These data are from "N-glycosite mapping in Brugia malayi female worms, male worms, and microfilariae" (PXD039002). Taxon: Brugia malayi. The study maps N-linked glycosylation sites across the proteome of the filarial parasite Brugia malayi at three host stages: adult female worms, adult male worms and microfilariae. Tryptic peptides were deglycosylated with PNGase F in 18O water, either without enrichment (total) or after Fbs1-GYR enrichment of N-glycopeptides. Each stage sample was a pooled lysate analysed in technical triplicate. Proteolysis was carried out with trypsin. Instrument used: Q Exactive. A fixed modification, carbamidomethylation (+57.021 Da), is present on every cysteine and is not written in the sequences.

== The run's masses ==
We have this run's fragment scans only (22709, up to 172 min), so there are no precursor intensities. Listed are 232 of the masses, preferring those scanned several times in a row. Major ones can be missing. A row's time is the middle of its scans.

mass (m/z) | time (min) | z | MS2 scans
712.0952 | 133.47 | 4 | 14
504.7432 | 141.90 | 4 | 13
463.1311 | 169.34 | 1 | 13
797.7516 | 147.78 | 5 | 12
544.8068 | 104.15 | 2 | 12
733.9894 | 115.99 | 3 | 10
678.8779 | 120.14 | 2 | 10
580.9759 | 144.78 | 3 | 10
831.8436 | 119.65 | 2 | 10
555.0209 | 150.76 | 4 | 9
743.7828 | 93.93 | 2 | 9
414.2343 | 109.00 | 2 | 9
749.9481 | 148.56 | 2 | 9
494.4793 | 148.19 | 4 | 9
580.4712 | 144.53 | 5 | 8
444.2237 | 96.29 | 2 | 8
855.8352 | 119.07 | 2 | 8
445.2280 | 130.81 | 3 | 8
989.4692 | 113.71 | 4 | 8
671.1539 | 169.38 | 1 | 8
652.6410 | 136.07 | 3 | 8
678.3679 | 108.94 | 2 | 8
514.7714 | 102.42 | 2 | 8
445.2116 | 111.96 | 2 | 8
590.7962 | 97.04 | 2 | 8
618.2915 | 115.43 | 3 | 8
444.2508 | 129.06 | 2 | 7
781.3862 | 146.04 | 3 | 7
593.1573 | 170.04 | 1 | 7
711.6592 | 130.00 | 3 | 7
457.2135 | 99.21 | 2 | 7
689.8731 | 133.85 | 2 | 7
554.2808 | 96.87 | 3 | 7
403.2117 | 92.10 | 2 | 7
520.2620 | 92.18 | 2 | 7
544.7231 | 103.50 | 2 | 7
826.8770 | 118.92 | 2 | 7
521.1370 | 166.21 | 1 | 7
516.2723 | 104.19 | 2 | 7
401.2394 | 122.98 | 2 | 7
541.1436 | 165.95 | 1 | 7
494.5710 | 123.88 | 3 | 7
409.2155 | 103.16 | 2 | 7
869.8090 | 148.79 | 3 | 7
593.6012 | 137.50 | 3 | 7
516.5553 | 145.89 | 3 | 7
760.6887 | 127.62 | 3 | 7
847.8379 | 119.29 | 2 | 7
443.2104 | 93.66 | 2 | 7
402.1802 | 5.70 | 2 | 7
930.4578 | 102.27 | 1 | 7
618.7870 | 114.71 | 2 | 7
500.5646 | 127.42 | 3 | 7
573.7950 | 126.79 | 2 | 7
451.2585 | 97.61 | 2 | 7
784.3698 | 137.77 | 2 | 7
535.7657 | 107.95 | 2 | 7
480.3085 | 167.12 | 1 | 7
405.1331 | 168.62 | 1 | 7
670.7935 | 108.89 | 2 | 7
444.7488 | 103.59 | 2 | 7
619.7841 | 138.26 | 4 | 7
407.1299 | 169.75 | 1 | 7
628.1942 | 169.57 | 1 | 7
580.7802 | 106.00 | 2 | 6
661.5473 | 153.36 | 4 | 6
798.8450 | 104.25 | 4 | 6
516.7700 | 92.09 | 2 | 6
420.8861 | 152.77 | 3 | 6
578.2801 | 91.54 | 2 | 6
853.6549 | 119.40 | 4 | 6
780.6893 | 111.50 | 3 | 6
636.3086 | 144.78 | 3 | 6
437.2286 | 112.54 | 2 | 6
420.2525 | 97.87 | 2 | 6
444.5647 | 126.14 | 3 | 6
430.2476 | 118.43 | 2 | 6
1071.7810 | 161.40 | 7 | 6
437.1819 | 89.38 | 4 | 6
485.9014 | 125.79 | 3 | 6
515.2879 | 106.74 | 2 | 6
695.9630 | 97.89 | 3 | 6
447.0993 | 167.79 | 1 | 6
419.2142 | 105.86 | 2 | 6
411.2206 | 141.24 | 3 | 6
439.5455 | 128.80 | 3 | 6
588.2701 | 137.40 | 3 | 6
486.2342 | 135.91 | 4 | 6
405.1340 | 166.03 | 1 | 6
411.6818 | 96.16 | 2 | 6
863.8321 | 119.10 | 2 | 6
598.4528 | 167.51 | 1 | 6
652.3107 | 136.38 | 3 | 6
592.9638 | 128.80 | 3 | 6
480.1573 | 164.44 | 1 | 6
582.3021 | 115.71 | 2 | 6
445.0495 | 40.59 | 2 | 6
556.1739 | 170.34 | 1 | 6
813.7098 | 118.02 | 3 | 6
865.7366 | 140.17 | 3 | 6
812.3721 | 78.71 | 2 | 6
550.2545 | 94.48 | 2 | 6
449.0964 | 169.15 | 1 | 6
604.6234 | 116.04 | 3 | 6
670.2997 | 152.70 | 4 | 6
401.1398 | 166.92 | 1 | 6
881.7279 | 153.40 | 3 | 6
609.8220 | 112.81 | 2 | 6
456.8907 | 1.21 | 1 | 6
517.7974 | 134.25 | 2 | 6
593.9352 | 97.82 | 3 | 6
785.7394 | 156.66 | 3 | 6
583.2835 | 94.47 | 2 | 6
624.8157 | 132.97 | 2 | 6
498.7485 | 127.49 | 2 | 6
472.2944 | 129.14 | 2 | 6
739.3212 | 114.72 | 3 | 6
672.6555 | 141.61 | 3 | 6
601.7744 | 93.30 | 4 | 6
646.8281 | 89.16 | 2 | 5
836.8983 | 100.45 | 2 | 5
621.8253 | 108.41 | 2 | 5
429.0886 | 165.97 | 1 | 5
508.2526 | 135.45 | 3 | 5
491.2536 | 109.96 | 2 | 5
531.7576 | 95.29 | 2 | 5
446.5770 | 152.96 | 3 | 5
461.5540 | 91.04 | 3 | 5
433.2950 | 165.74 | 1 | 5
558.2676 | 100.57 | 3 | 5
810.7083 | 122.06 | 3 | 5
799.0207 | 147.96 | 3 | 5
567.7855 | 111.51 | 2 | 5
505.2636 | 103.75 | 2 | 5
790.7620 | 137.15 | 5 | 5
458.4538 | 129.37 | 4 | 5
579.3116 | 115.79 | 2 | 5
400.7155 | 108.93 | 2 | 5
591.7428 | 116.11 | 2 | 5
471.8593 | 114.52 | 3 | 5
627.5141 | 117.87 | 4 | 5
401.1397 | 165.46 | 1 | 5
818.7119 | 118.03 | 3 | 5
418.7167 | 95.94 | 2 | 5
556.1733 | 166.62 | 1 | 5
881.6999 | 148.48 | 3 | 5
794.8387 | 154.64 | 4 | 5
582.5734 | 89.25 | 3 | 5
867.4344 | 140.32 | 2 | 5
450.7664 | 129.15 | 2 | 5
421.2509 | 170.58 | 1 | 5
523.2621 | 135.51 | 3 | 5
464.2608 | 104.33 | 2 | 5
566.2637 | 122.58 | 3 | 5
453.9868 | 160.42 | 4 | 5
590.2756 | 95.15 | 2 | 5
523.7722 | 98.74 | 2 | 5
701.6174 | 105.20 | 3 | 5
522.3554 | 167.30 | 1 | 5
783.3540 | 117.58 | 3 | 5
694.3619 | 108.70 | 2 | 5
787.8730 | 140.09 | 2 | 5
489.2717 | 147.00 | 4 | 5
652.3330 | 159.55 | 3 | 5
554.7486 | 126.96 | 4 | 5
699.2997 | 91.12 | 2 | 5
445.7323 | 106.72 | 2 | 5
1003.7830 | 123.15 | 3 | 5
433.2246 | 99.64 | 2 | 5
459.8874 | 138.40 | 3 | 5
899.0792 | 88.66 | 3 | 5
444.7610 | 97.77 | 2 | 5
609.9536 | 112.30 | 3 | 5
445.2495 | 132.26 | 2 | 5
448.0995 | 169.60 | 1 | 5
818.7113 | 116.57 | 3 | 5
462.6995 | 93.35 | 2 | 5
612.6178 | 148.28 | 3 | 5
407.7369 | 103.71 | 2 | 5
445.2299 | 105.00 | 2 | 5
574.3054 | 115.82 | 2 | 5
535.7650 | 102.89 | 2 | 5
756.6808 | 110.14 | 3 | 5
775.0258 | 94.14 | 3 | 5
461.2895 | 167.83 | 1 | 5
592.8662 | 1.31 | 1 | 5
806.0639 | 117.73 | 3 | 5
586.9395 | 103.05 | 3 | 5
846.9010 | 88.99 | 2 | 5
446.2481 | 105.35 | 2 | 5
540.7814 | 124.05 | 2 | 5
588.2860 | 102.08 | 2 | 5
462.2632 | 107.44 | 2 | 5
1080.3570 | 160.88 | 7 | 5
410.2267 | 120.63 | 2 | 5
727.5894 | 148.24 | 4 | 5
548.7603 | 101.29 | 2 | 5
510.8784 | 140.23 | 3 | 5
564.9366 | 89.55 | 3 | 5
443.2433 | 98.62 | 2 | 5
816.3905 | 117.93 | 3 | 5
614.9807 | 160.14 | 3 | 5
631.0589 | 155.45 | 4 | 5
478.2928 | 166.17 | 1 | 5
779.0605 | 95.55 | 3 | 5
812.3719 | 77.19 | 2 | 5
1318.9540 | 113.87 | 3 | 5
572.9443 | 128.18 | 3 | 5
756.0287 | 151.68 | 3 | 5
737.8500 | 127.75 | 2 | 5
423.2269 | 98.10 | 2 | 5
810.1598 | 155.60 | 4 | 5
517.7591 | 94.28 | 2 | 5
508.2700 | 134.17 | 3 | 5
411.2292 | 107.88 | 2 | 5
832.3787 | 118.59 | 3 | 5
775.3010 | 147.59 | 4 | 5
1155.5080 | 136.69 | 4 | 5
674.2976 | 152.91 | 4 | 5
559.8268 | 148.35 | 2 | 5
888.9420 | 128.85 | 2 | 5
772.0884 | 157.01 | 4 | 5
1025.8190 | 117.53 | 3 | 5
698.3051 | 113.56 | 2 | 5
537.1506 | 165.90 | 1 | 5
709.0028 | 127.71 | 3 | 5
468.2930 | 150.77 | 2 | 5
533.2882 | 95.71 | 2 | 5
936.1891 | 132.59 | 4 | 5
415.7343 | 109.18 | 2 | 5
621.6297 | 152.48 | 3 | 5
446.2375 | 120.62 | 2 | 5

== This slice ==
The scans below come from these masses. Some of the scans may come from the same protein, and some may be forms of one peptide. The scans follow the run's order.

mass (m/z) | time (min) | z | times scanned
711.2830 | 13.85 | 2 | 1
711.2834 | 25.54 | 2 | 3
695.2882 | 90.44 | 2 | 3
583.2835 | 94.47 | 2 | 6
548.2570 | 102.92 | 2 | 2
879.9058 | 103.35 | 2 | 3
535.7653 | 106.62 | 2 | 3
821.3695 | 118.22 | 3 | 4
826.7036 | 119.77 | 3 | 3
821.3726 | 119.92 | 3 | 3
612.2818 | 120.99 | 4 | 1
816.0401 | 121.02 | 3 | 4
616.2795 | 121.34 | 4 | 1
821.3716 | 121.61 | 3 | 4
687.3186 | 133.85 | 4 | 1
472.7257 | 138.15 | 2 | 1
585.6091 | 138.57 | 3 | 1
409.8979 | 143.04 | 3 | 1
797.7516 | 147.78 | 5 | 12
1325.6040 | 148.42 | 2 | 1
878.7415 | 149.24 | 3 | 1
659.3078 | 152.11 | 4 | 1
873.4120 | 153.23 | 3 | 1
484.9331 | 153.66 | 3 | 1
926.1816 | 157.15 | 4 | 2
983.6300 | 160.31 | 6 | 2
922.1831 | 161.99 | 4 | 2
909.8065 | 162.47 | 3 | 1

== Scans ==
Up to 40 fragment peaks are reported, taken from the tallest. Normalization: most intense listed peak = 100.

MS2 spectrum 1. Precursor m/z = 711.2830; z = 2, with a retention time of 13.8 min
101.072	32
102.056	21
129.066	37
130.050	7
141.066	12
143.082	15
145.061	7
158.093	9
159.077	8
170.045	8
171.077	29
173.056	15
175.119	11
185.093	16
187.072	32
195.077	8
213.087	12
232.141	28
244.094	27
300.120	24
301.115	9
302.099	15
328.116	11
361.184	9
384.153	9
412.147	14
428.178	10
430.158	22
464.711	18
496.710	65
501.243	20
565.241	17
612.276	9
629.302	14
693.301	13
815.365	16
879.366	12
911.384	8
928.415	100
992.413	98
First choice: GADGEP[Oxidation]GEQGM[Oxidation]EGR
Reliability: 90%
From: Bm9021 (Bm1_13015, A0A0J9XNX4)
Peak labels:
| m/z | ion |
|---|---|
| 928.415 | y9-CH4SO |
| 992.413 | y9 |
| 496.710 | y9++ |
| 129.066 | b2 |
| 187.072 | int(AD) |
| 101.072 | a2 |
| 171.077 | int(P[Oxidation]G) |
| 232.141 | y2 |
| 244.094 | b3 |
| 300.120 | int(GEP[Oxidation]) |
| 430.158 | b5 |
| 102.056 | imm(E) |
| 501.243 | y5-CH4SO |
| 464.711 | y9-CH4SO++ |
| 565.241 | y5 |
| 815.365 | y8-CH4SO |
| 173.056 | int(DG) |
| 143.082 | int(P[Oxidation]G-CO) |
| 302.099 | int(DGE) |
| 629.302 | y6-CH4SO |
| 412.147 | b5-H2O |
| 693.301 | y6 |
| 879.366 | y8 |
| 175.119 | y1 |
| 428.178 | int(P[Oxidation]GEQ) |
| 301.115 | b4 |
| 361.184 | y3 |
| 158.093 | y1-NH3 |
| 159.077 | int(AD-CO) |
| 145.061 | int(DG-CO) |

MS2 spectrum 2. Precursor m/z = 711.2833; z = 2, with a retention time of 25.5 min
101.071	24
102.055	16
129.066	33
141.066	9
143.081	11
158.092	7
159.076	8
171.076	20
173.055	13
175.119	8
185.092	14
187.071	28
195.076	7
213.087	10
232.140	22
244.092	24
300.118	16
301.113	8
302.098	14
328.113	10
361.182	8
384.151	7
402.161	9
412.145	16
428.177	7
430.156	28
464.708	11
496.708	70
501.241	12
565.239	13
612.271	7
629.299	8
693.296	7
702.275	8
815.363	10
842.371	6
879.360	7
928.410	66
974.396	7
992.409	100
Same precursor as scan 1, but 12 min later. Recurring here: scan 1's y1, y2, y3, y5, y6, y8, y9 and y9++.
First choice: GADGEP[Oxidation]GEQGM[Oxidation]EGR
Reliability: 90%
From: Bm9021 (Bm1_13015, A0A0J9XNX4)
Peak labels:
| m/z | ion |
|---|---|
| 992.409 | y9 |
| 496.708 | y9++ |
| 928.410 | y9-CH4SO |
| 129.066 | b2 |
| 187.071 | int(AD) |
| 430.156 | b5 |
| 101.071 | a2 |
| 244.092 | b3 |
| 232.140 | y2 |
| 171.076 | int(P[Oxidation]G) |
| 300.118 | int(GEP[Oxidation]) |
| 102.055 | imm(E) |
| 412.145 | b5-H2O |
| 302.098 | int(DGE) |
| 565.239 | y5 |
| 173.055 | int(DG) |
| 501.241 | y5-CH4SO |
| 464.708 | y9-CH4SO++ |
| 143.081 | int(P[Oxidation]G-CO) |
| 815.363 | y8-CH4SO |
| 402.161 | a5 |
| 361.182 | y3 |
| 702.275 | p-H2O++ |
| 175.119 | y1 |
| 629.299 | y6-CH4SO |
| 159.076 | int(AD-CO) |
| 301.113 | b4 |
| 693.296 | y6 |
| 158.092 | y1-NH3 |
| 428.177 | int(P[Oxidation]GEQ) |
| 974.396 | y9-H2O |
| 879.360 | y8 |

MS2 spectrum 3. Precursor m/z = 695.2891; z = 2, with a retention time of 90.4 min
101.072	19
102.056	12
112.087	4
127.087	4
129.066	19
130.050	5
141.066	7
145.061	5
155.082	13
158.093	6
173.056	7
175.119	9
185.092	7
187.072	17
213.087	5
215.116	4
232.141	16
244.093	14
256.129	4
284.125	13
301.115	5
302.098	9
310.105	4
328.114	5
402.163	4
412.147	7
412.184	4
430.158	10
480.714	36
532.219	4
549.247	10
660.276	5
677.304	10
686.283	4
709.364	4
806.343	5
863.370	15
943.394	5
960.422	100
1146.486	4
Compared with scan 1, this peptide measures about 31.99 Da lighter. Shared peaks include scan 1's b2, b3, b4, b5, y1 and y2. Shifted by that mass, divided by the ion's charge: scan 1's y9 to 960.422, y9++ to 480.714.
First choice: GADGEPGEQGMEGR
Reliability: 99%
From: Bm9021 (Bm1_13015, A0A0J9XNX4)
Peak labels:
| m/z | ion |
|---|---|
| 960.422 | y9 |
| 480.714 | y9++ |
| 129.066 | b2 |
| 101.072 | a2 |
| 187.072 | int(AD) |
| 232.141 | y2 |
| 863.370 | y8 |
| 244.093 | b3 |
| 155.082 | int(PG) |
| 284.125 | int(GEP) |
| 102.056 | imm(E) |
| 549.247 | y5 |
| 430.158 | b5 |
| 677.304 | y6 |
| 302.098 | int(DGE) |
| 175.119 | y1 |
| 412.147 | b5-H2O |
| 173.056 | int(DG) |
| 158.093 | y1-NH3 |
| 806.343 | y7 |
| 145.061 | int(DG-CO) |
| 301.115 | b4 |
| 660.276 | y6-NH3 |
| 943.394 | y9-NH3 |
| 402.163 | a5 |
| 412.184 | int(PGEQ) |
| 1146.486 | y11 |
| 686.283 | p-H2O++ |
| 112.087 | imm(R-NH3) |
| 532.219 | y5-NH3 |
| 215.116 | y2-NH3 |
| 127.087 | int(PG-CO) |

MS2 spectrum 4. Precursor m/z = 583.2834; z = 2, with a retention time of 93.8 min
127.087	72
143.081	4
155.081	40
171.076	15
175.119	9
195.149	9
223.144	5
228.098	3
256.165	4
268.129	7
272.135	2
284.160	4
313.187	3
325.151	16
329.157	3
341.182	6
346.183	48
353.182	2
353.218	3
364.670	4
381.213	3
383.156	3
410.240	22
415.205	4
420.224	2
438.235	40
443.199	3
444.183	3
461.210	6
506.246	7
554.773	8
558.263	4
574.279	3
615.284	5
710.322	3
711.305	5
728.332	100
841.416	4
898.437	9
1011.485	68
First choice: GPP[Oxidation]GLP[Oxidation]GPDGNR
Reliability: 90%
From: Bm9021 (Bm1_13015, A0A0J9XNX4)
Peak labels:
| m/z | ion |
|---|---|
| 728.332 | y7 |
| 127.087 | a2 |
| 1011.485 | y10 |
| 346.183 | y3 |
| 155.081 | b2 |
| 438.235 | b5 |
| 410.240 | a5 |
| 325.151 | b4 |
| 171.076 | int(P[Oxidation]G) |
| 898.437 | y9 |
| 175.119 | y1 |
| 554.773 | y11++ |
| 268.129 | b3 |
| 506.246 | y10++ |
| 461.210 | y4 |
| 341.182 | int(GLP[Oxidation]G) |
| 711.305 | y7-NH3 |
| 615.284 | y6 |
| 284.160 | int(P[Oxidation]GL) |
| 558.263 | y5 |
| 364.670 | y7++ |
| 841.416 | y8 |
| 143.081 | int(P[Oxidation]G-CO) |
| 710.322 | y7-H2O |
| 443.199 | y4-H2O |
| 444.183 | y4-NH3 |
| 383.156 | int(P[Oxidation]GPD) |
| 574.279 | p-H2O++ |
| 329.157 | y3-NH3 |
| 381.213 | int(PP[Oxidation]GL) |
| 420.224 | b5-H2O |
| 272.135 | y2-NH3 |

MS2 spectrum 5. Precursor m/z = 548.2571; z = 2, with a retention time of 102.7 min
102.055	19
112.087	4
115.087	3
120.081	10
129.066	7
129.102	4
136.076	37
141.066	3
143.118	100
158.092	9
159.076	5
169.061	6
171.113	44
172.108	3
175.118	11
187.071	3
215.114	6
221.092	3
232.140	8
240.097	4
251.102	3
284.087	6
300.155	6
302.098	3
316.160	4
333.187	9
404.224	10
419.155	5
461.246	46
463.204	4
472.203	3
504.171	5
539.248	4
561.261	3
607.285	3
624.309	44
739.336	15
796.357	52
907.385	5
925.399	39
First choice: GLEGDYGATGR
Reliability: 99%
From: Bm9021 (Bm1_13015, A0A0J9XNX4)
Peak labels:
| m/z | ion |
|---|---|
| 143.118 | a2 |
| 796.357 | y8 |
| 461.246 | y5 |
| 624.309 | y6 |
| 171.113 | b2 |
| 925.399 | y9 |
| 136.076 | imm(Y) |
| 102.055 | imm(E) |
| 739.336 | y7 |
| 175.118 | y1 |
| 404.224 | y4 |
| 158.092 | y1-NH3 |
| 333.187 | y3 |
| 232.140 | y2 |
| 129.066 | int(GA) |
| 300.155 | b3 |
| 284.087 | int(EGD-H2O) |
| 169.061 | int(EG-H2O) |
| 215.114 | y2-NH3 |
| 907.385 | y9-H2O |
| 159.076 | int(TG) |
| 316.160 | y3-NH3 |
| 539.248 | p-H2O++ |
| 463.204 | y9++ |
| 112.087 | imm(R-NH3) |
| 302.098 | int(EGD) |
| 141.066 | int(TG-H2O) |
| 187.071 | int(EG) |
| 607.285 | y6-NH3 |
| 221.092 | int(YG) |
| 472.203 | b5 |

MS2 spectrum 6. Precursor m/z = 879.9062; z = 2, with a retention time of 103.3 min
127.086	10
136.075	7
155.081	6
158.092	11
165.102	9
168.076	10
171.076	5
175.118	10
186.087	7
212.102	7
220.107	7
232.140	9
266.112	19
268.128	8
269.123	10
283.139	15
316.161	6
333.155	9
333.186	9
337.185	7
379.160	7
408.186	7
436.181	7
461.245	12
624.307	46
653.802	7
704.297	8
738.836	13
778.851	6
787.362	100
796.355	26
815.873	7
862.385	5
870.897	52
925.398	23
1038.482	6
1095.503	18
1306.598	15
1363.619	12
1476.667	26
Relative to scan 5, this peptide measures about 663.30 Da heavier. Recurring here: scan 5's y1, y2, y3, y5, y6, y8 and y9.
First choice: QGPP[Oxidation]GPNGLEGDYGATGR
Reliability: 90%
From: Bm9021 (Bm1_13015, A0A0J9XNX4)
Peak labels:
| m/z | ion |
|---|---|
| 787.362 | y16++ |
| 870.897 | p-H2O++ |
| 624.307 | y6 |
| 796.355 | y8 |
| 1476.667 | y15 |
| 925.398 | y9 |
| 266.112 | b3-NH3 |
| 1095.503 | y11 |
| 1306.598 | y13 |
| 283.139 | b3 |
| 738.836 | y15++ |
| 1363.619 | y14 |
| 461.245 | y5 |
| 158.092 | a2 |
| 127.086 | int(GP-CO) |
| 175.118 | y1 |
| 269.123 | int(GPN) |
| 168.076 | b2-H2O |
| 232.140 | y2 |
| 333.186 | y3 |
| 268.128 | int(GPP[Oxidation]) |
| 704.297 | b8-NH3 |
| 436.181 | b5-NH3 |
| 136.075 | imm(Y) |
| 186.087 | b2 |
| 379.160 | b4-NH3 |
| 653.802 | y13++ |
| 815.873 | y17++ |
| 212.102 | int(PN) |
| 155.081 | int(GP) |
| 1038.482 | y10 |
| 778.851 | y16-NH3++ |
| 316.161 | y3-NH3 |
| 171.076 | int(P[Oxidation]G) |

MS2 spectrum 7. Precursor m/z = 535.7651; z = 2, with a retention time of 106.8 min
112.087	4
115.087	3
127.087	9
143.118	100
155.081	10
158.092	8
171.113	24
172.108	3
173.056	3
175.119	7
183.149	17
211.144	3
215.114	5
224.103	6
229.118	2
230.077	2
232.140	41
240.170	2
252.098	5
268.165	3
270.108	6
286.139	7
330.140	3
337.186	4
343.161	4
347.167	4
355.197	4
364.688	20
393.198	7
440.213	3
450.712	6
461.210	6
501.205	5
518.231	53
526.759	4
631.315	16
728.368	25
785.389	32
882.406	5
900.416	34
First choice: GIDGPIGNDGR
Reliability: 99%
From: Bm9021 (Bm1_13015, A0A0J9XNX4)
Peak labels:
| m/z | ion |
|---|---|
| 143.118 | a2 |
| 518.231 | y5 |
| 232.140 | y2 |
| 900.416 | y9 |
| 785.389 | y8 |
| 728.368 | y7 |
| 171.113 | b2 |
| 364.688 | y7++ |
| 183.149 | int(PI-CO) |
| 631.315 | y6 |
| 155.081 | int(GP) |
| 127.087 | int(GP-CO) |
| 158.092 | y1-NH3 |
| 393.198 | y8++ |
| 286.139 | b3 |
| 175.119 | y1 |
| 450.712 | y9++ |
| 270.108 | int(DGP) |
| 461.210 | y4 |
| 882.406 | y9-H2O |
| 215.114 | y2-NH3 |
| 501.205 | y5-NH3 |
| 526.759 | p-H2O++ |
| 112.087 | imm(R-NH3) |
| 347.167 | y3 |
| 343.161 | b4 |
| 268.165 | int(GPI) |
| 330.140 | y3-NH3 |
| 211.144 | int(PI) |
| 440.213 | b5 |
| 173.056 | int(DG) |
| 230.077 | int(ND) |
| 229.118 | int(ID) |

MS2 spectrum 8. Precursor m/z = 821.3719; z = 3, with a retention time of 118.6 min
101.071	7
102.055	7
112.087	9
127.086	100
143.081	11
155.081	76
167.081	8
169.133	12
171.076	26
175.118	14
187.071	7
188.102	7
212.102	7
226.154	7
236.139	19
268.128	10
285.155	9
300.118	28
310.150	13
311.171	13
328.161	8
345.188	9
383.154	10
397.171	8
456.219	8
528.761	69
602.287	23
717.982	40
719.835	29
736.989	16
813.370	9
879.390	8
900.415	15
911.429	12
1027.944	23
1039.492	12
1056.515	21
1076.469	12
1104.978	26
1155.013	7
First choice: GPVGPP[Oxidation]GEMGEP[Oxidation]GPDGAP[Oxidation]GRP[Oxidation]GSP[Oxidation]GR
Reliability: 30%
Close rivals: something else, 70%
From: Bm9021 (Bm1_13015, A0A0J9XNX4), if the peptide is right
Peak labels:
| m/z | ion |
|---|---|
| 127.086 | a2 |
| 155.081 | b2 |
| 528.761 | y11++ |
| 719.835 | y15++ |
| 300.118 | int(P[Oxidation]GE) |
| 171.076 | int(P[Oxidation]G) |
| 1104.978 | y23++ |
| 1027.944 | y21++ |
| 602.287 | y6 |
| 1056.515 | y11 |
| 236.139 | b3-H2O |
| 736.989 | y23+++ |
| 175.118 | y1 |
| 311.171 | b4 |
| 911.429 | y9-NH3 |
| 1076.469 | y22++ |
| 1039.492 | y11-NH3 |
| 143.081 | int(P[Oxidation]G-CO) |
| 383.154 | int(P[Oxidation]GPD) |
| 268.128 | int(GPP[Oxidation]) |
| 345.188 | y3 |
| 112.087 | imm(R-NH3) |
| 397.171 | int(PP[Oxidation]GE) |
| 328.161 | y3-NH3 |
| 456.219 | y9-NH3++ |
| 102.055 | imm(E) |
| 226.154 | a3 |
| 187.071 | int(GE) |

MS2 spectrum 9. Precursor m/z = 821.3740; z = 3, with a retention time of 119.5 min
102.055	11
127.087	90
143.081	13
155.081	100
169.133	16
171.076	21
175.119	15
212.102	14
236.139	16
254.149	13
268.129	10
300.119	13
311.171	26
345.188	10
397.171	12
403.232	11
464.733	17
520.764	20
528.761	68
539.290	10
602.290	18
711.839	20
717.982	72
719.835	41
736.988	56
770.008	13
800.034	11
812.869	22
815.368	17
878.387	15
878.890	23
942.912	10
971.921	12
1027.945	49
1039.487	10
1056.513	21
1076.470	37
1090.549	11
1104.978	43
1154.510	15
First choice: GPVGPP[Oxidation]GEMGEP[Oxidation]GPDGAP[Oxidation]GRP[Oxidation]GSP[Oxidation]GR
Reliability: 70%
Close rivals: something else, 30%
From: Bm9021 (Bm1_13015, A0A0J9XNX4), if the peptide is right
Peak labels:
| m/z | ion |
|---|---|
| 155.081 | b2 |
| 127.087 | a2 |
| 528.761 | y11++ |
| 736.988 | y23+++ |
| 1027.945 | y21++ |
| 1104.978 | y23++ |
| 719.835 | y15++ |
| 1076.470 | y22++ |
| 311.171 | b4 |
| 878.890 | y18++ isotope |
| 812.869 | y17++ |
| 171.076 | int(P[Oxidation]G) |
| 1056.513 | y11 |
| 602.290 | y6 |
| 464.733 | y9++ |
| 815.368 | p-H2O+++ |
| 236.139 | b3-H2O |
| 175.119 | y1 |
| 878.387 | y18++ |
| 1154.510 | y24++ |
| 254.149 | b3 |
| 143.081 | int(P[Oxidation]G-CO) |
| 300.119 | int(P[Oxidation]GE) |
| 770.008 | y24+++ |
| 397.171 | int(PP[Oxidation]GE) |
| 102.055 | imm(E) |
| 268.129 | int(GPP[Oxidation]) |
| 1039.487 | y11-NH3 |
| 345.188 | y3 |
| 942.912 | y19++ |

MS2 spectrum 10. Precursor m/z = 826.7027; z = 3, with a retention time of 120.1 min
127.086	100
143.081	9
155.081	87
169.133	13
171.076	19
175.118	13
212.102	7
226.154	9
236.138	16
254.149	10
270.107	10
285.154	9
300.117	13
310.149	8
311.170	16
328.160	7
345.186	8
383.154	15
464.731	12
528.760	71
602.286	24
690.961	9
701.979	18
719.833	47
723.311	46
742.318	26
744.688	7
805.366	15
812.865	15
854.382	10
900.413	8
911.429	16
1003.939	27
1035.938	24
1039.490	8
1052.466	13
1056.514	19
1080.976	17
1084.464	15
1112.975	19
First choice: GPVGPP[Oxidation]GEM[Oxidation]GEP[Oxidation]GPDGAP[Oxidation]GRP[Oxidation]GSP[Oxidation]GR
Reliability: 35%
Close rivals: something else, 65%
From: Bm9021 (Bm1_13015, A0A0J9XNX4), if the peptide is right
Peak labels:
| m/z | ion |
|---|---|
| 127.086 | a2 |
| 155.081 | b2 |
| 528.760 | y11++ |
| 719.833 | y15++ |
| 1003.939 | y21-CH4SO++ |
| 742.318 | y23+++ |
| 602.286 | y6 |
| 1035.938 | y21++ |
| 171.076 | int(P[Oxidation]G) |
| 1112.975 | y23++ |
| 1056.514 | y11 |
| 1080.976 | y23-CH4SO++ |
| 311.170 | b4 |
| 236.138 | b3-H2O |
| 911.429 | y9-NH3 |
| 805.366 | p-CH4SO+++ |
| 1084.464 | y22++ |
| 812.865 | y17++ |
| 383.154 | int(P[Oxidation]GPD) |
| 300.117 | int(P[Oxidation]GE) |
| 175.118 | y1 |
| 1052.466 | y22-CH4SO++ |
| 464.731 | y9++ |
| 254.149 | b3 |
| 270.107 | int(GPD) |
| 143.081 | int(P[Oxidation]G-CO) |
| 226.154 | a3 |
| 1039.490 | y11-NH3 |
| 345.186 | y3 |
| 328.160 | y3-NH3 |

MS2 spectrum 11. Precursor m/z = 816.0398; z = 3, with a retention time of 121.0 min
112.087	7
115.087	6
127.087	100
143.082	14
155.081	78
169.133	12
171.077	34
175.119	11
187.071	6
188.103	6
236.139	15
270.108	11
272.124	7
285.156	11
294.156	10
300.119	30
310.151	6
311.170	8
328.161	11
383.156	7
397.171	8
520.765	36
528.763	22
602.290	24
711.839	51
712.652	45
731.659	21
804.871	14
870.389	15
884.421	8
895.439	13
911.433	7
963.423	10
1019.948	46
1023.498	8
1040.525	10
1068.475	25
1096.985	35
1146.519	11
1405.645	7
First choice: GPVGPP[Oxidation]GEMGEP[Oxidation]GPDGAPGRP[Oxidation]GSP[Oxidation]GR
Reliability: 35%
Close rivals: something else, 65%
From: Bm9021 (Bm1_13015, A0A0J9XNX4), if the peptide is right
Peak labels:
| m/z | ion |
|---|---|
| 127.087 | a2 |
| 155.081 | b2 |
| 711.839 | y15++ |
| 1019.948 | y21++ |
| 520.765 | y11++ |
| 1096.985 | y23++ |
| 171.077 | int(P[Oxidation]G) |
| 300.119 | int(P[Oxidation]GE) |
| 1068.475 | y22++ |
| 602.290 | y6 |
| 731.659 | y23+++ |
| 236.139 | b3-H2O |
| 870.389 | y18++ |
| 143.082 | int(P[Oxidation]G-CO) |
| 804.871 | y17++ |
| 895.439 | y9-NH3 |
| 328.161 | y3-NH3 |
| 175.119 | y1 |
| 270.108 | int(GPD) |
| 1146.519 | y24++ |
| 963.423 | y20++ |
| 1040.525 | y11 |
| 311.170 | b4 |
| 397.171 | int(PP[Oxidation]GE) |
| 1023.498 | y11-NH3 |
| 112.087 | imm(R-NH3) |
| 383.156 | int(P[Oxidation]GPD) |
| 1405.645 | y15-NH3 |
| 187.071 | int(GE) |

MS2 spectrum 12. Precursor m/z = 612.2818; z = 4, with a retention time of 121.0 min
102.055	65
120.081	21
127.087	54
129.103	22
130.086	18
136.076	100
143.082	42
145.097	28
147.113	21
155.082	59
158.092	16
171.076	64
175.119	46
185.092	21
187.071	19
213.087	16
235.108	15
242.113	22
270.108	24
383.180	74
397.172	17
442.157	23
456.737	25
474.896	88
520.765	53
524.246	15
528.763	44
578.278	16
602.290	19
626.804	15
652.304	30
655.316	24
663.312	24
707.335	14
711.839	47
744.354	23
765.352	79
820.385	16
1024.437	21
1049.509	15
First choice: GPVGPP[Oxidation]GEMGEP[Oxidation]GPDGAPGRP[Oxidation]GSP[Oxidation]GR
Reliability: 30%
Close rivals: something else, 70%
From: Bm9021 (Bm1_13015, A0A0J9XNX4), if the peptide is right
Peak labels:
| m/z | ion |
|---|---|
| 474.896 | y15+++ |
| 102.055 | imm(E) |
| 155.082 | b2 |
| 127.087 | a2 |
| 520.765 | y11++ |
| 711.839 | y15++ |
| 175.119 | y1 |
| 456.737 | y9++ |
| 655.316 | y14++ |
| 270.108 | int(GPD) |
| 1024.437 | b11 |
| 602.290 | y6 |
| 397.172 | int(PP[Oxidation]GE) |
| 158.092 | y1-NH3 |
| 578.278 | y12++ |
| 626.804 | y13++ |
| 707.335 | b8 |

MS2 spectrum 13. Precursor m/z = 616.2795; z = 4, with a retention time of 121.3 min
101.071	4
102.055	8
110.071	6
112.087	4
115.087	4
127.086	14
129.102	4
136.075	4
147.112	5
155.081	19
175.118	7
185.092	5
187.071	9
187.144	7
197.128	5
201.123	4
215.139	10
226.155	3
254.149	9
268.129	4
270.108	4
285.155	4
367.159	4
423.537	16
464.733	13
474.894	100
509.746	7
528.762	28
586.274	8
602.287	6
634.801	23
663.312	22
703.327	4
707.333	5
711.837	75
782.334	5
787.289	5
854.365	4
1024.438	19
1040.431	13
First choice: GPVGPP[Oxidation]GEM[Oxidation]GEPGPDGAP[Oxidation]GRP[Oxidation]GSP[Oxidation]GR
Reliability: 30%
Close rivals: something else, 70%
From: Bm9021 (Bm1_13015, A0A0J9XNX4), if the peptide is right
Peak labels:
| m/z | ion |
|---|---|
| 474.894 | y15+++ |
| 711.837 | y15++ |
| 528.762 | y11++ |
| 634.801 | y13++ |
| 663.312 | y14++ |
| 155.081 | b2 |
| 423.537 | y13+++ |
| 127.086 | a2 |
| 1040.431 | b11 |
| 464.733 | y9++ |
| 187.071 | int(GE) |
| 254.149 | b3 |
| 102.055 | imm(E) |
| 586.274 | y12++ |
| 175.118 | y1 |
| 602.287 | y6 |
| 707.333 | b8 |
| 197.128 | int(PV) |
| 185.092 | int(AP[Oxidation]) |
| 270.108 | int(GPD) |
| 703.327 | y15-NH3++ |
| 112.087 | imm(R-NH3) |
| 268.129 | int(GPP[Oxidation]) |
| 367.159 | int(PGPD) |
| 854.365 | b9 |
| 226.155 | a3 |

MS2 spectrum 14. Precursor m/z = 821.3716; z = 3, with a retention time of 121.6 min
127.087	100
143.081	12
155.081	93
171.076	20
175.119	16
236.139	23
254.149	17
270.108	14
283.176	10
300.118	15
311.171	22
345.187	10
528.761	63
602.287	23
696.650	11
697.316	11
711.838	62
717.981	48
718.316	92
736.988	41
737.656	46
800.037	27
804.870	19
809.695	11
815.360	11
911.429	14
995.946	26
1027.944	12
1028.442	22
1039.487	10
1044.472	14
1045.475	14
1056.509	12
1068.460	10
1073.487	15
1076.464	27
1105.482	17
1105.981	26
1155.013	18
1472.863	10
First choice: GPVGPP[Oxidation]GEM[Oxidation]GEPGPDGAP[Oxidation]GRP[Oxidation]GSP[Oxidation]GR
Reliability: 35%
Close rivals: something else, 65%
From: Bm9021 (Bm1_13015, A0A0J9XNX4), if the peptide is right
Peak labels:
| m/z | ion |
|---|---|
| 127.087 | a2 |
| 155.081 | b2 |
| 528.761 | y11++ |
| 711.838 | y15++ |
| 736.988 | y23+++ |
| 800.037 | p-CH4SO+++ |
| 1076.464 | y22++ |
| 995.946 | y21-CH4SO++ |
| 602.287 | y6 |
| 236.139 | b3-H2O |
| 311.171 | b4 |
| 1028.442 | y21++ isotope |
| 171.076 | int(P[Oxidation]G) |
| 804.870 | y17++ |
| 254.149 | b3 |
| 175.119 | y1 |
| 1073.487 | b12-CH4SO |
| 300.118 | int(P[Oxidation]GE) |
| 911.429 | y9-NH3 |
| 270.108 | int(GPD) |
| 1044.472 | y22-CH4SO++ |
| 143.081 | int(P[Oxidation]G-CO) |
| 1056.509 | y11 |
| 1027.944 | y21++ |
| 815.360 | p-H2O+++ |
| 345.187 | y3 |
| 283.176 | a4 |
| 1039.487 | y11-NH3 |

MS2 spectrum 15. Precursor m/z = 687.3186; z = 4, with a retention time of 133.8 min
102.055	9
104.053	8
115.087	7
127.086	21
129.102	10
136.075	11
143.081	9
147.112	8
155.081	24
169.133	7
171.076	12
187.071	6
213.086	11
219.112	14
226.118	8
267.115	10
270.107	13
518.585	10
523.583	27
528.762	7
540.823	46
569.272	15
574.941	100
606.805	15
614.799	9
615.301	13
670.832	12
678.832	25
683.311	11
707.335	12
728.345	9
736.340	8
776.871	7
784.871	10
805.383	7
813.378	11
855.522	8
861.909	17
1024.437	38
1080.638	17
First choice: GPVGPP[Oxidation]GEMGEP[Oxidation]GPDGAP[Oxidation]GRP[Oxidation]GSPGRDGK
Reliability: 10%
Close rivals: GPVGPP[Oxidation]GEMGEP[Oxidation]GPDGAP[Oxidation]GRPGSP[Oxidation]GRDGK, 10%; GPVGPP[Oxidation]GEMGEP[Oxidation]GPDGAPGRP[Oxidation]GSP[Oxidation]GRDGK, 10%; something else, 70%
Same sequence; the site is what is uncertain.
From: Bm9021 (Bm1_13015, A0A0J9XNX4), if the peptide is right
Peak labels (top candidate):
| m/z | ion |
|---|---|
| 574.941 | y18+++ |
| 1024.437 | b11 |
| 155.081 | b2 |
| 127.086 | a2 |
| 861.909 | y18++ |
| 606.805 | y12++ |
| 270.107 | int(GPD) |
| 670.832 | y14++ |
| 707.335 | b8 |
| 171.076 | int(P[Oxidation]G) |
| 213.086 | int(PD) |
| 129.102 | y1-H2O |
| 102.055 | imm(E) |
| 143.081 | int(P[Oxidation]G-CO) |
| 728.345 | y15++ |
| 147.112 | y1 |
| 104.053 | imm(M) |
| 776.871 | y16++ |
| 805.383 | y17++ |
| 187.071 | int(GE) |

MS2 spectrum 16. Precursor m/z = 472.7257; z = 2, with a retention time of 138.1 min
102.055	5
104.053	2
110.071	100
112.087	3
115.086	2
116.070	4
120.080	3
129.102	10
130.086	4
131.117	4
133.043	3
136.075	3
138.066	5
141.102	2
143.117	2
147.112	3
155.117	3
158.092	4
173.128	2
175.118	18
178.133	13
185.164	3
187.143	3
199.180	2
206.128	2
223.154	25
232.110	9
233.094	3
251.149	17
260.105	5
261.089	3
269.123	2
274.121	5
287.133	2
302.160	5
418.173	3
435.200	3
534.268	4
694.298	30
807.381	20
First choice: HLCVMER
Reliability: 99%
From: Larval allergen (Q8IS06)
Peak labels:
| m/z | ion |
|---|---|
| 110.071 | imm(H) |
| 694.298 | y5 |
| 223.154 | a2 |
| 807.381 | y6 |
| 175.118 | y1 |
| 251.149 | b2 |
| 232.110 | int(CV-CO) |
| 274.121 | int(LC) |
| 260.105 | int(CV) |
| 102.055 | imm(E) |
| 158.092 | y1-NH3 |
| 534.268 | y4 |
| 112.087 | imm(R-NH3) |
| 418.173 | y3-NH3 |
| 261.089 | int(ME) |
| 435.200 | y3 |
| 133.043 | imm(C(cam)) |
| 233.094 | int(ME-CO) |
| 287.133 | y2-NH3 |
| 104.053 | imm(M) |

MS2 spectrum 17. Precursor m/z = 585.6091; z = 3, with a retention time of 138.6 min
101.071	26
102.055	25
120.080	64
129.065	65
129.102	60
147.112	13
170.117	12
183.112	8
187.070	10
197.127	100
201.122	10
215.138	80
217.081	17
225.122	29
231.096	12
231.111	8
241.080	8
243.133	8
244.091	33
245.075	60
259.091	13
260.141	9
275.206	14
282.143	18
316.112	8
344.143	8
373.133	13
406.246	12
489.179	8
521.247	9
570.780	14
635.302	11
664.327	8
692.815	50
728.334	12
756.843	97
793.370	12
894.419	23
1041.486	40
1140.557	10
First choice: EIGADEVFTEEEMKK
Reliability: 99%
From: Enoyl-[acyl-carrier-protein] reductase, mitochondrial (bma-mecr-1, A0A0I9R2T9)
Peak labels:
| m/z | ion |
|---|---|
| 756.843 | y13++ |
| 215.138 | a2 |
| 129.065 | int(GA) |
| 120.080 | imm(F) |
| 245.075 | int(DE) |
| 129.102 | y1-H2O |
| 692.815 | y11++ |
| 1041.486 | y8 |
| 244.091 | int(GAD) |
| 225.122 | b2-H2O |
| 101.071 | int(GA-CO) |
| 102.055 | a1 |
| 894.419 | y7 |
| 282.143 | b3-H2O |
| 217.081 | int(DE-CO) |
| 570.780 | y9++ |
| 275.206 | y2 |
| 147.112 | y1 |
| 259.091 | int(EE) |
| 373.133 | int(GADE) |
| 231.096 | int(TE) |
| 728.334 | y12++ |
| 793.370 | y6 |
| 406.246 | y3 |
| 635.302 | y10++ |
| 1140.557 | y9 |
| 187.070 | int(AD) |
| 260.141 | int(MK) |
| 521.247 | y8++ |
| 344.143 | int(DEV) |
| 243.133 | b2 |
| 241.080 | int(EE-H2O) |
| 489.179 | int(TEEE) |
| 664.327 | y5 |
| 316.112 | int(ADE) |

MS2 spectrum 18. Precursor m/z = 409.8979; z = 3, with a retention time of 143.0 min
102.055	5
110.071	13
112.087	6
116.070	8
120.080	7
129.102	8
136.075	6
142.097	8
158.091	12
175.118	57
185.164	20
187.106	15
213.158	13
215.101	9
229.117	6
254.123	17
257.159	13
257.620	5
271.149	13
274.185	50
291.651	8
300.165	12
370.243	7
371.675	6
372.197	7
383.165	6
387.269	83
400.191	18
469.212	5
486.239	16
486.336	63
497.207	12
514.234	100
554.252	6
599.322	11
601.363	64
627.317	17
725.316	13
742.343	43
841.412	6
First choice: NRENLDVLVR
Reliability: 99%
From: Enoyl-[acyl-carrier-protein] reductase, mitochondrial (bma-mecr-1, A0A0I9R2T9)
Peak labels:
| m/z | ion |
|---|---|
| 514.234 | b4 |
| 387.269 | y3 |
| 601.363 | y5 |
| 486.336 | y4 |
| 175.118 | y1 |
| 274.185 | y2 |
| 742.343 | b6 |
| 185.164 | int(VL-CO) |
| 400.191 | b3 |
| 254.123 | b2-NH3 |
| 627.317 | b5 |
| 486.239 | a4 |
| 187.106 | int(DV-CO) |
| 213.158 | int(VL) |
| 725.316 | b6-NH3 |
| 257.159 | y2-NH3 |
| 271.149 | b2 |
| 158.091 | y1-NH3 |
| 497.207 | b4-NH3 |
| 599.322 | a5 |
| 215.101 | int(DV) |
| 372.197 | a3 |
| 370.243 | y3-NH3 |
| 229.117 | int(LD) |
| 371.675 | b6++ |
| 112.087 | imm(R-NH3) |
| 383.165 | b3-NH3 |
| 841.412 | b7 |
| 102.055 | imm(E) |
| 257.620 | b4++ |

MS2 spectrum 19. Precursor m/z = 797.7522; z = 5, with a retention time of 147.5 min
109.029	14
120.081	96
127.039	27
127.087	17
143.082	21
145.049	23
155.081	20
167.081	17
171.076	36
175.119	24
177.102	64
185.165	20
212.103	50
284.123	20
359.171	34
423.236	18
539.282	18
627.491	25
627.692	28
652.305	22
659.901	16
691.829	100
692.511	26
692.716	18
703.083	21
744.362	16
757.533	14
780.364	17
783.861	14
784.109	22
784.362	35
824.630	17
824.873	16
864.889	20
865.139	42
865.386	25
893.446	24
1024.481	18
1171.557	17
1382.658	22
First choice: no confident match

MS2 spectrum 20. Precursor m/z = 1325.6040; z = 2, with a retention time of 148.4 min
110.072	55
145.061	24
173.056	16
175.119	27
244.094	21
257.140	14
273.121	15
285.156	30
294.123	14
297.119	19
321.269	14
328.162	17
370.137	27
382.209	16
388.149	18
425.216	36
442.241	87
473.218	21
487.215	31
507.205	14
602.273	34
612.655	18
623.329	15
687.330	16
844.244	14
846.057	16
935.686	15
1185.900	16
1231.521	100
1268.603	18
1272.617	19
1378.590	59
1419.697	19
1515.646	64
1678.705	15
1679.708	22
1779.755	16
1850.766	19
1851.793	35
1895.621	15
First choice: DGASGVSLLATYHFP[Oxidation]GGCIECPP[Oxidation]GR
Reliability: 70%
Close rivals: something else, 30%
From: Bm9021 (Bm1_13015, A0A0J9XNX4), if the peptide is right
Peak labels:
| m/z | ion |
|---|---|
| 1231.521 | y11 |
| 442.241 | y4 |
| 1515.646 | y13 |
| 1378.590 | y12 |
| 110.072 | imm(H) |
| 425.216 | y4-NH3 |
| 602.273 | y5 |
| 487.215 | b6 |
| 175.119 | y1 |
| 370.137 | b5-H2O |
| 145.061 | a2 |
| 1679.708 | y14 isotope |
| 473.218 | int(ATYH) |
| 244.094 | b3 |
| 1419.697 | b14 |
| 1272.617 | b13 |
| 388.149 | b5 |
| 328.162 | y3-NH3 |
| 1779.755 | y15 |
| 687.330 | b8 |
| 173.056 | b2 |
| 1678.705 | y14 |
| 273.121 | int(GASG) |

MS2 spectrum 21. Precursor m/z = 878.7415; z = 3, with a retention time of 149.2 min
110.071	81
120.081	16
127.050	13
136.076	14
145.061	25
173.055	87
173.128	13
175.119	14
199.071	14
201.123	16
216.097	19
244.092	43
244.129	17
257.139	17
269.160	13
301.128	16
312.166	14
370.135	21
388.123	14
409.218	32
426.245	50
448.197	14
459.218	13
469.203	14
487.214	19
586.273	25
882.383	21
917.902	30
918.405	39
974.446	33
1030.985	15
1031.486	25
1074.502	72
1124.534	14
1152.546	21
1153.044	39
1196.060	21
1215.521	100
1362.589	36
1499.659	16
First choice: DGASGVSLLATYHFP[Oxidation]GGCIECPPGR
Reliability: 70%
Close rivals: something else, 30%
From: Bm9021 (Bm1_13015, A0A0J9XNX4), if the peptide is right
Peak labels:
| m/z | ion |
|---|---|
| 1215.521 | y11 |
| 173.055 | b2 |
| 110.071 | imm(H) |
| 1074.502 | y19++ |
| 426.245 | y4 |
| 244.092 | b3 |
| 918.405 | y16++ isotope |
| 1153.044 | y21++ isotope |
| 1362.589 | y12 |
| 974.446 | y17++ |
| 409.218 | y4-NH3 |
| 917.902 | y16++ |
| 145.061 | a2 |
| 586.273 | y5 |
| 1031.486 | y18++ isotope |
| 370.135 | b5-H2O |
| 882.383 | y15++ |
| 1196.060 | y22++ |
| 1152.546 | y21++ |
| 487.214 | b6 |
| 216.097 | a3 |
| 244.129 | int(SGV) |
| 201.123 | int(SL) |
| 301.128 | int(YH) |
| 120.081 | imm(F) |
| 1499.659 | y13 |
| 1030.985 | y18++ |
| 312.166 | y3-NH3 |
| 136.076 | imm(Y) |
| 469.203 | b6-H2O |
| 448.197 | int(YHF) |
| 175.119 | y1 |
| 459.218 | a6 |
| 173.128 | int(SL-CO) |

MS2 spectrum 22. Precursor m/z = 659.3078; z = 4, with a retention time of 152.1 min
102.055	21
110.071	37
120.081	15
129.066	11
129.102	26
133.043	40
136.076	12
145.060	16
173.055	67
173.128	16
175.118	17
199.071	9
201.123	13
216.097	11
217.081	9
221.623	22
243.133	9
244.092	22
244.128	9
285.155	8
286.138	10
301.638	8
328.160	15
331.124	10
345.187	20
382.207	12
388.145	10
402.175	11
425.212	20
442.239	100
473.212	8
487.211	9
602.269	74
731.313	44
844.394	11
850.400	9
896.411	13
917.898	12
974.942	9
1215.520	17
First choice: DGASGVSLLATYHFPGGCIECPP[Oxidation]GR
Reliability: 75%
Close rivals: something else, 25%
From: Bm9021 (Bm1_13015, A0A0J9XNX4), if the peptide is right
Peak labels:
| m/z | ion |
|---|---|
| 442.239 | y4 |
| 602.269 | y5 |
| 173.055 | b2 |
| 731.313 | y6 |
| 133.043 | imm(C(cam)) |
| 110.071 | imm(H) |
| 244.092 | b3 |
| 221.623 | y4++ |
| 102.055 | imm(E) |
| 425.212 | y4-NH3 |
| 345.187 | y3 |
| 1215.520 | y11 |
| 175.118 | y1 |
| 145.060 | a2 |
| 173.128 | int(SL-CO) |
| 328.160 | y3-NH3 |
| 120.081 | imm(F) |
| 201.123 | int(SL) |
| 136.076 | imm(Y) |
| 917.898 | y16++ |
| 216.097 | a3 |
| 402.175 | int(TYH) |
| 129.066 | int(GA) |
| 844.394 | y7 |
| 331.124 | b4 |
| 388.145 | b5 |
| 243.133 | int(IE) |
| 487.211 | b6 |
| 244.128 | int(SGV) |
| 301.638 | y5++ |
| 473.212 | int(ATYH) |

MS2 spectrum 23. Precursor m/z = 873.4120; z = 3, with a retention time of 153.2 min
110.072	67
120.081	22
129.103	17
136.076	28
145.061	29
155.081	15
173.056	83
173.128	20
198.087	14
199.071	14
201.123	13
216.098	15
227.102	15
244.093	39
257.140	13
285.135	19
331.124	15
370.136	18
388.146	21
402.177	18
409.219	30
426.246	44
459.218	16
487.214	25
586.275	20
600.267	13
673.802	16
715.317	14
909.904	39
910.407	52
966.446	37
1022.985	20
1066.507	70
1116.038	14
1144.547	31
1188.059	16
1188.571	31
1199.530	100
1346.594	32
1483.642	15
First choice: DGASGVSLLATYHFPGGCIECPPGR
Reliability: 99%
From: Bm9021 (Bm1_13015, A0A0J9XNX4)
Peak labels:
| m/z | ion |
|---|---|
| 1199.530 | y11 |
| 173.056 | b2 |
| 1066.507 | y19++ |
| 110.072 | imm(H) |
| 910.407 | y16++ isotope |
| 426.246 | y4 |
| 909.904 | y16++ |
| 244.093 | b3 |
| 966.446 | y17++ |
| 1346.594 | y12 |
| 1188.571 | y22++ isotope |
| 1144.547 | y21++ |
| 409.219 | y4-NH3 |
| 145.061 | a2 |
| 136.076 | imm(Y) |
| 487.214 | b6 |
| 120.081 | imm(F) |
| 388.146 | b5 |
| 173.128 | int(SL-CO) |
| 1022.985 | y18++ |
| 586.275 | y5 |
| 285.135 | int(HF) |
| 370.136 | b5-H2O |
| 402.177 | int(TYH) |
| 673.802 | y12++ |
| 1188.059 | y22++ |
| 459.218 | a6 |
| 155.081 | int(PG) |
| 216.098 | a3 |
| 1483.642 | y13 |
| 331.124 | b4 |
| 1116.038 | y20++ |
| 715.317 | y6 |
| 201.123 | int(SL) |
| 600.267 | y11++ |
| 257.140 | int(HF-CO) |

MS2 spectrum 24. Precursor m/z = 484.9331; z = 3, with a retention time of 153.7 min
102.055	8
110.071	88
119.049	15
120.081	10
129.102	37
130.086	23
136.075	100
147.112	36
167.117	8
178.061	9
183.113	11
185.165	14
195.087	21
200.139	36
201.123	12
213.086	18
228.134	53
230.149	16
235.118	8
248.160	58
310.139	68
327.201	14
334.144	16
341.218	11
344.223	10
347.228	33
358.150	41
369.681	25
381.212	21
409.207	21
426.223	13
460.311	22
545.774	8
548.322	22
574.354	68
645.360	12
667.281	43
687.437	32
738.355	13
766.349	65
First choice: YGHPPDVLNLVTK
Reliability: 99%
From: Enoyl-[acyl-carrier-protein] reductase, mitochondrial (bma-mecr-1, A0A0I9R2T9)
Peak labels:
| m/z | ion |
|---|---|
| 136.075 | imm(Y) |
| 110.071 | imm(H) |
| 574.354 | y5 |
| 310.139 | int(PPD) |
| 766.349 | b7 |
| 248.160 | y2 |
| 228.134 | int(LN) |
| 667.281 | b6 |
| 358.150 | b3 |
| 129.102 | y1-H2O |
| 200.139 | int(LN-CO) |
| 147.112 | y1 |
| 347.228 | y3 |
| 687.437 | y6 |
| 130.086 | y1-NH3 |
| 460.311 | y4 |
| 548.322 | y10++ |
| 409.207 | int(PPDV) |
| 195.087 | int(GH) |
| 213.086 | int(PD) |
| 230.149 | y2-H2O |
| 334.144 | b6++ |
| 327.201 | int(VLN) |
| 738.355 | a7 |
| 201.123 | int(VT) |
| 645.360 | y12++ |
| 183.113 | int(VT-H2O) |
| 341.218 | int(LNL) |
| 344.223 | y6++ |
| 235.118 | int(HP) |

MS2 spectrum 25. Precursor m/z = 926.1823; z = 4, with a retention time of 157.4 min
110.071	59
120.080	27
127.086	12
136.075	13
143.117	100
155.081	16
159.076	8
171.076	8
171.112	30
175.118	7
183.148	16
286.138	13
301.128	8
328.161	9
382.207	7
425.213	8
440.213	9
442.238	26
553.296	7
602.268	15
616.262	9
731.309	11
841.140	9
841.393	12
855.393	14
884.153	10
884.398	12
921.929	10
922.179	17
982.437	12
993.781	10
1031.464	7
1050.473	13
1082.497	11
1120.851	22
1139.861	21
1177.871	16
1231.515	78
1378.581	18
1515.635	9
First choice: GIDGPIGNDGRDGASGVSLLATYHFP[Oxidation]GGCIECPP[Oxidation]GR
Reliability: 35%
Close rivals: something else, 65%
From: Bm9021 (Bm1_13015, A0A0J9XNX4), if the peptide is right
Peak labels:
| m/z | ion |
|---|---|
| 143.117 | a2 |
| 1231.515 | y11 |
| 110.071 | imm(H) |
| 171.112 | b2 |
| 120.080 | imm(F) |
| 442.238 | y4 |
| 1378.581 | y12 |
| 922.179 | p-NH3++++ isotope |
| 155.081 | int(GP) |
| 1177.871 | y34+++ |
| 602.268 | y5 |
| 1050.473 | y30+++ |
| 136.075 | imm(Y) |
| 286.138 | b3 |
| 127.086 | int(GP-CO) |
| 982.437 | y17++ |
| 1082.497 | y19++ |
| 731.309 | y6 |
| 921.929 | p-NH3++++ |
| 1515.635 | y13 |
| 328.161 | y3-NH3 |
| 440.213 | b5 |
| 616.262 | y11++ |
| 301.128 | int(YH) |
| 159.076 | int(AS) |
| 171.076 | int(P[Oxidation]G) |
| 425.213 | y4-NH3 |
| 553.296 | b6 |
| 175.118 | y1 |
| 1031.464 | y29+++ |
| 382.207 | int(PIGN) |

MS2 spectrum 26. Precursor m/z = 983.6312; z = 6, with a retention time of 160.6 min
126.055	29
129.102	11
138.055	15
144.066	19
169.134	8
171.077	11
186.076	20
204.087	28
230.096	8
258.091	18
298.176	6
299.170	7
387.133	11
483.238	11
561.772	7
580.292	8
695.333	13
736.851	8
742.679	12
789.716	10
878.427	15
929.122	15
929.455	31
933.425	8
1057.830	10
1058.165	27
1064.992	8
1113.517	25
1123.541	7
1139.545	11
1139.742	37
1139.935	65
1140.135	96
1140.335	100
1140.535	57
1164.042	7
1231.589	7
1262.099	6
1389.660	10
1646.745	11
First choice: no peptide assigned

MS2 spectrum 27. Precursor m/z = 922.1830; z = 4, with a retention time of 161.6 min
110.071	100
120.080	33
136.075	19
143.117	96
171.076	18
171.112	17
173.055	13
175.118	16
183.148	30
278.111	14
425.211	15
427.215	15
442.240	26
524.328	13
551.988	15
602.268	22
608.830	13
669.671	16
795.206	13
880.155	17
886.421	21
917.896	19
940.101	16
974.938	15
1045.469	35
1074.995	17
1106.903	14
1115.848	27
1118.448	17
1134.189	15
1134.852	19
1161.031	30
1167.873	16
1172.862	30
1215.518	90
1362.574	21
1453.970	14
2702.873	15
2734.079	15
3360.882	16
First choice: GIDGPIGNDGRDGASGVSLLATYHFPGGCIECPP[Oxidation]GR
Reliability: 35%
Close rivals: something else, 65%
From: Bm9021 (Bm1_13015, A0A0J9XNX4), if the peptide is right
Peak labels:
| m/z | ion |
|---|---|
| 110.071 | imm(H) |
| 143.117 | a2 |
| 1215.518 | y11 |
| 120.080 | imm(F) |
| 442.240 | y4 |
| 602.268 | y5 |
| 1362.574 | y12 |
| 917.896 | y16++ |
| 136.075 | imm(Y) |
| 171.076 | int(P[Oxidation]G) |
| 171.112 | b2 |
| 175.118 | y1 |
| 1134.189 | y33+++ |
| 425.211 | y4-NH3 |
| 173.055 | int(DG) |

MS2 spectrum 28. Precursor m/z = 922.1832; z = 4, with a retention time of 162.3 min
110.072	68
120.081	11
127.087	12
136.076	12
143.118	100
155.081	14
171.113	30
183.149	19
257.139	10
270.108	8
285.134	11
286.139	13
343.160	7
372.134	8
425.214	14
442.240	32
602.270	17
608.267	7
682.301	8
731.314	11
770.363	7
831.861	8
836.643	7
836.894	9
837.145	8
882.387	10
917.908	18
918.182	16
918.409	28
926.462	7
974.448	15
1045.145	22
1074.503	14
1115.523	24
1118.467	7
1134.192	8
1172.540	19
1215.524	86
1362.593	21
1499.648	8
First choice: GIDGPIGNDGRDGASGVSLLATYHFPGGCIECPP[Oxidation]GR
Reliability: 35%
Close rivals: something else, 65%
From: Bm9021 (Bm1_13015, A0A0J9XNX4), if the peptide is right
Peak labels:
| m/z | ion |
|---|---|
| 143.118 | a2 |
| 1215.524 | y11 |
| 110.072 | imm(H) |
| 442.240 | y4 |
| 171.113 | b2 |
| 918.409 | y16++ isotope |
| 1115.523 | y20-NH3++ |
| 1045.145 | y30+++ |
| 1362.593 | y12 |
| 1172.540 | y34+++ |
| 917.908 | y16++ |
| 602.270 | y5 |
| 974.448 | y17++ |
| 1074.503 | y19++ |
| 155.081 | int(GP) |
| 425.214 | y4-NH3 |
| 286.139 | b3 |
| 136.076 | imm(Y) |
| 127.087 | int(GP-CO) |
| 731.314 | y6 |
| 120.081 | imm(F) |
| 285.134 | int(HF) |
| 257.139 | int(HF-CO) |
| 882.387 | y15++ |
| 372.134 | int(PGGC) |
| 1134.192 | y33+++ |
| 1499.648 | y13 |
| 270.108 | int(DGP) |
| 831.861 | y14++ |
| 1118.467 | y10 |
| 343.160 | b4 |
| 608.267 | y11++ |
| 926.462 | b20++ |

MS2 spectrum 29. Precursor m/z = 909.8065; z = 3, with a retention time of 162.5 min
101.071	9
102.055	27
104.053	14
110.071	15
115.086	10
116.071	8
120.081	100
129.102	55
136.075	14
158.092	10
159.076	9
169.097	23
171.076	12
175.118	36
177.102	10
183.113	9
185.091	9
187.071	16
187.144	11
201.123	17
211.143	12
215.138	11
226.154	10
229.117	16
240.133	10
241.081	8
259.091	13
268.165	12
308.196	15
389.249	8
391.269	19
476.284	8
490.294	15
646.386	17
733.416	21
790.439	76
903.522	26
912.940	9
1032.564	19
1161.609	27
First choice: KPPLPAVGGMEGFGEVEEIGSGVTTLR
Reliability: 90%
From: Enoyl-[acyl-carrier-protein] reductase, mitochondrial (bma-mecr-1, A0A0I9R2T9)
Peak labels:
| m/z | ion |
|---|---|
| 120.081 | imm(F) |
| 790.439 | y8 |
| 175.118 | y1 |
| 1161.609 | y11 |
| 102.055 | imm(E) |
| 903.522 | y9 |
| 169.097 | int(PA) |
| 733.416 | y7 |
| 1032.564 | y10 |
| 646.386 | y6 |
| 201.123 | int(VT) |
| 187.071 | int(EG) |
| 229.117 | int(EV) |
| 308.196 | int(PPL) |
| 490.294 | y4 |
| 104.053 | imm(M) |
| 259.091 | int(EE) |
| 211.143 | int(PL) |
| 268.165 | int(PAV) |
| 215.138 | int(TL) |
| 187.144 | int(TL-CO) |
| 226.154 | b2 |
| 158.092 | y1-NH3 |
| 912.940 | b18++ |
| 159.076 | int(EG-CO) |
| 183.113 | int(VT-H2O) |
| 476.284 | int(PPLPA) |
| 241.081 | int(EE-H2O) |
| 389.249 | y3 |

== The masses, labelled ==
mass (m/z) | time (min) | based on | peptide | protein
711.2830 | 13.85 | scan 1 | GADGEP[Oxidation]GEQGM[Oxidation]EGR | Bm9021 (A0A0J9XNX4)
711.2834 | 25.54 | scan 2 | GADGEP[Oxidation]GEQGM[Oxidation]EGR | Bm9021 (A0A0J9XNX4)
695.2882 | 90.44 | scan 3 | GADGEPGEQGMEGR | Bm9021 (A0A0J9XNX4)
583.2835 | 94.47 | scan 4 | GPP[Oxidation]GLP[Oxidation]GPDGNR | Bm9021 (A0A0J9XNX4)
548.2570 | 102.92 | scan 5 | GLEGDYGATGR | Bm9021 (A0A0J9XNX4)
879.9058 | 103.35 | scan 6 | QGPP[Oxidation]GPNGLEGDYGATGR | Bm9021 (A0A0J9XNX4)
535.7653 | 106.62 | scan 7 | GIDGPIGNDGR | Bm9021 (A0A0J9XNX4)
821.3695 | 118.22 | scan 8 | GPVGPP[Oxidation]GEMGEP[Oxidation]GPDGAP[Oxidation]GRP[Oxidation]GSP[Oxidation]GR (only a guess) | Bm9021 (A0A0J9XNX4), if the peptide is right
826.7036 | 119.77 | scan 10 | GPVGPP[Oxidation]GEM[Oxidation]GEP[Oxidation]GPDGAP[Oxidation]GRP[Oxidation]GSP[Oxidation]GR (only a guess) | Bm9021 (A0A0J9XNX4), if the peptide is right
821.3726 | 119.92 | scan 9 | GPVGPP[Oxidation]GEMGEP[Oxidation]GPDGAP[Oxidation]GRP[Oxidation]GSP[Oxidation]GR (uncertain) | Bm9021 (A0A0J9XNX4), if the peptide is right
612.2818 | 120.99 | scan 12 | GPVGPP[Oxidation]GEMGEP[Oxidation]GPDGAPGRP[Oxidation]GSP[Oxidation]GR (only a guess) | Bm9021 (A0A0J9XNX4), if the peptide is right
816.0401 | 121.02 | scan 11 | GPVGPP[Oxidation]GEMGEP[Oxidation]GPDGAPGRP[Oxidation]GSP[Oxidation]GR (only a guess) | Bm9021 (A0A0J9XNX4), if the peptide is right
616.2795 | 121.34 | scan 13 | GPVGPP[Oxidation]GEM[Oxidation]GEPGPDGAP[Oxidation]GRP[Oxidation]GSP[Oxidation]GR (only a guess) | Bm9021 (A0A0J9XNX4), if the peptide is right
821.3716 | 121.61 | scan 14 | GPVGPP[Oxidation]GEM[Oxidation]GEPGPDGAP[Oxidation]GRP[Oxidation]GSP[Oxidation]GR (only a guess) | Bm9021 (A0A0J9XNX4), if the peptide is right
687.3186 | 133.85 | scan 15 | GPVGPP[Oxidation]GEMGEP[Oxidation]GPDGAP[Oxidation]GRP[Oxidation]GSPGRDGK (only a guess) | Bm9021 (A0A0J9XNX4), if the peptide is right
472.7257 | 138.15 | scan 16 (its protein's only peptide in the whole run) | HLCVMER | Larval allergen (Q8IS06) (rests on one peptide)
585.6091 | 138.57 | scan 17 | EIGADEVFTEEEMKK | bma-mecr-1
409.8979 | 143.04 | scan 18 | NRENLDVLVR | bma-mecr-1
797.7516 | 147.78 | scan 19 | not assigned | -
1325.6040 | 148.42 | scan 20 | DGASGVSLLATYHFP[Oxidation]GGCIECPP[Oxidation]GR (uncertain) | Bm9021 (A0A0J9XNX4), if the peptide is right
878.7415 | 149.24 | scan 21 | DGASGVSLLATYHFP[Oxidation]GGCIECPPGR (uncertain) | Bm9021 (A0A0J9XNX4), if the peptide is right
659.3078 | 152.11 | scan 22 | DGASGVSLLATYHFPGGCIECPP[Oxidation]GR (uncertain) | Bm9021 (A0A0J9XNX4), if the peptide is right
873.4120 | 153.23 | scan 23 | DGASGVSLLATYHFPGGCIECPPGR | Bm9021 (A0A0J9XNX4)
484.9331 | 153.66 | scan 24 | YGHPPDVLNLVTK | bma-mecr-1
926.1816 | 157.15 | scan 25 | GIDGPIGNDGRDGASGVSLLATYHFP[Oxidation]GGCIECPP[Oxidation]GR (only a guess) | Bm9021 (A0A0J9XNX4), if the peptide is right
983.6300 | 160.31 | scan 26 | not assigned | -
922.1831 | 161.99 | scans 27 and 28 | GIDGPIGNDGRDGASGVSLLATYHFPGGCIECPP[Oxidation]GR (only a guess) | Bm9021 (A0A0J9XNX4), if the peptide is right
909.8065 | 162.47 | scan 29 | KPPLPAVGGMEGFGEVEEIGSGVTTLR | bma-mecr-1

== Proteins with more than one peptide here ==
- Scans 1, 2, 3, 4, 5, 6, 7 and 23: 6 peptides of Bm9021 (Bm1_13015, A0A0J9XNX4). These scans cover residues 112-165 and 223-248 of its 291 residues. Scans 8, 9, 10, 11, 12, 13, 14, 15, 20, 21, 22, 25, 27 and 28 may belong here too.
- Scans 17, 18, 24 and 29: 4 peptides of Enoyl-[acyl-carrier-protein] reductase, mitochondrial (bma-mecr-1, A0A0I9R2T9). These scans cover residues 32-44, 78-104, 198-207 and 211-225 of its 351 residues.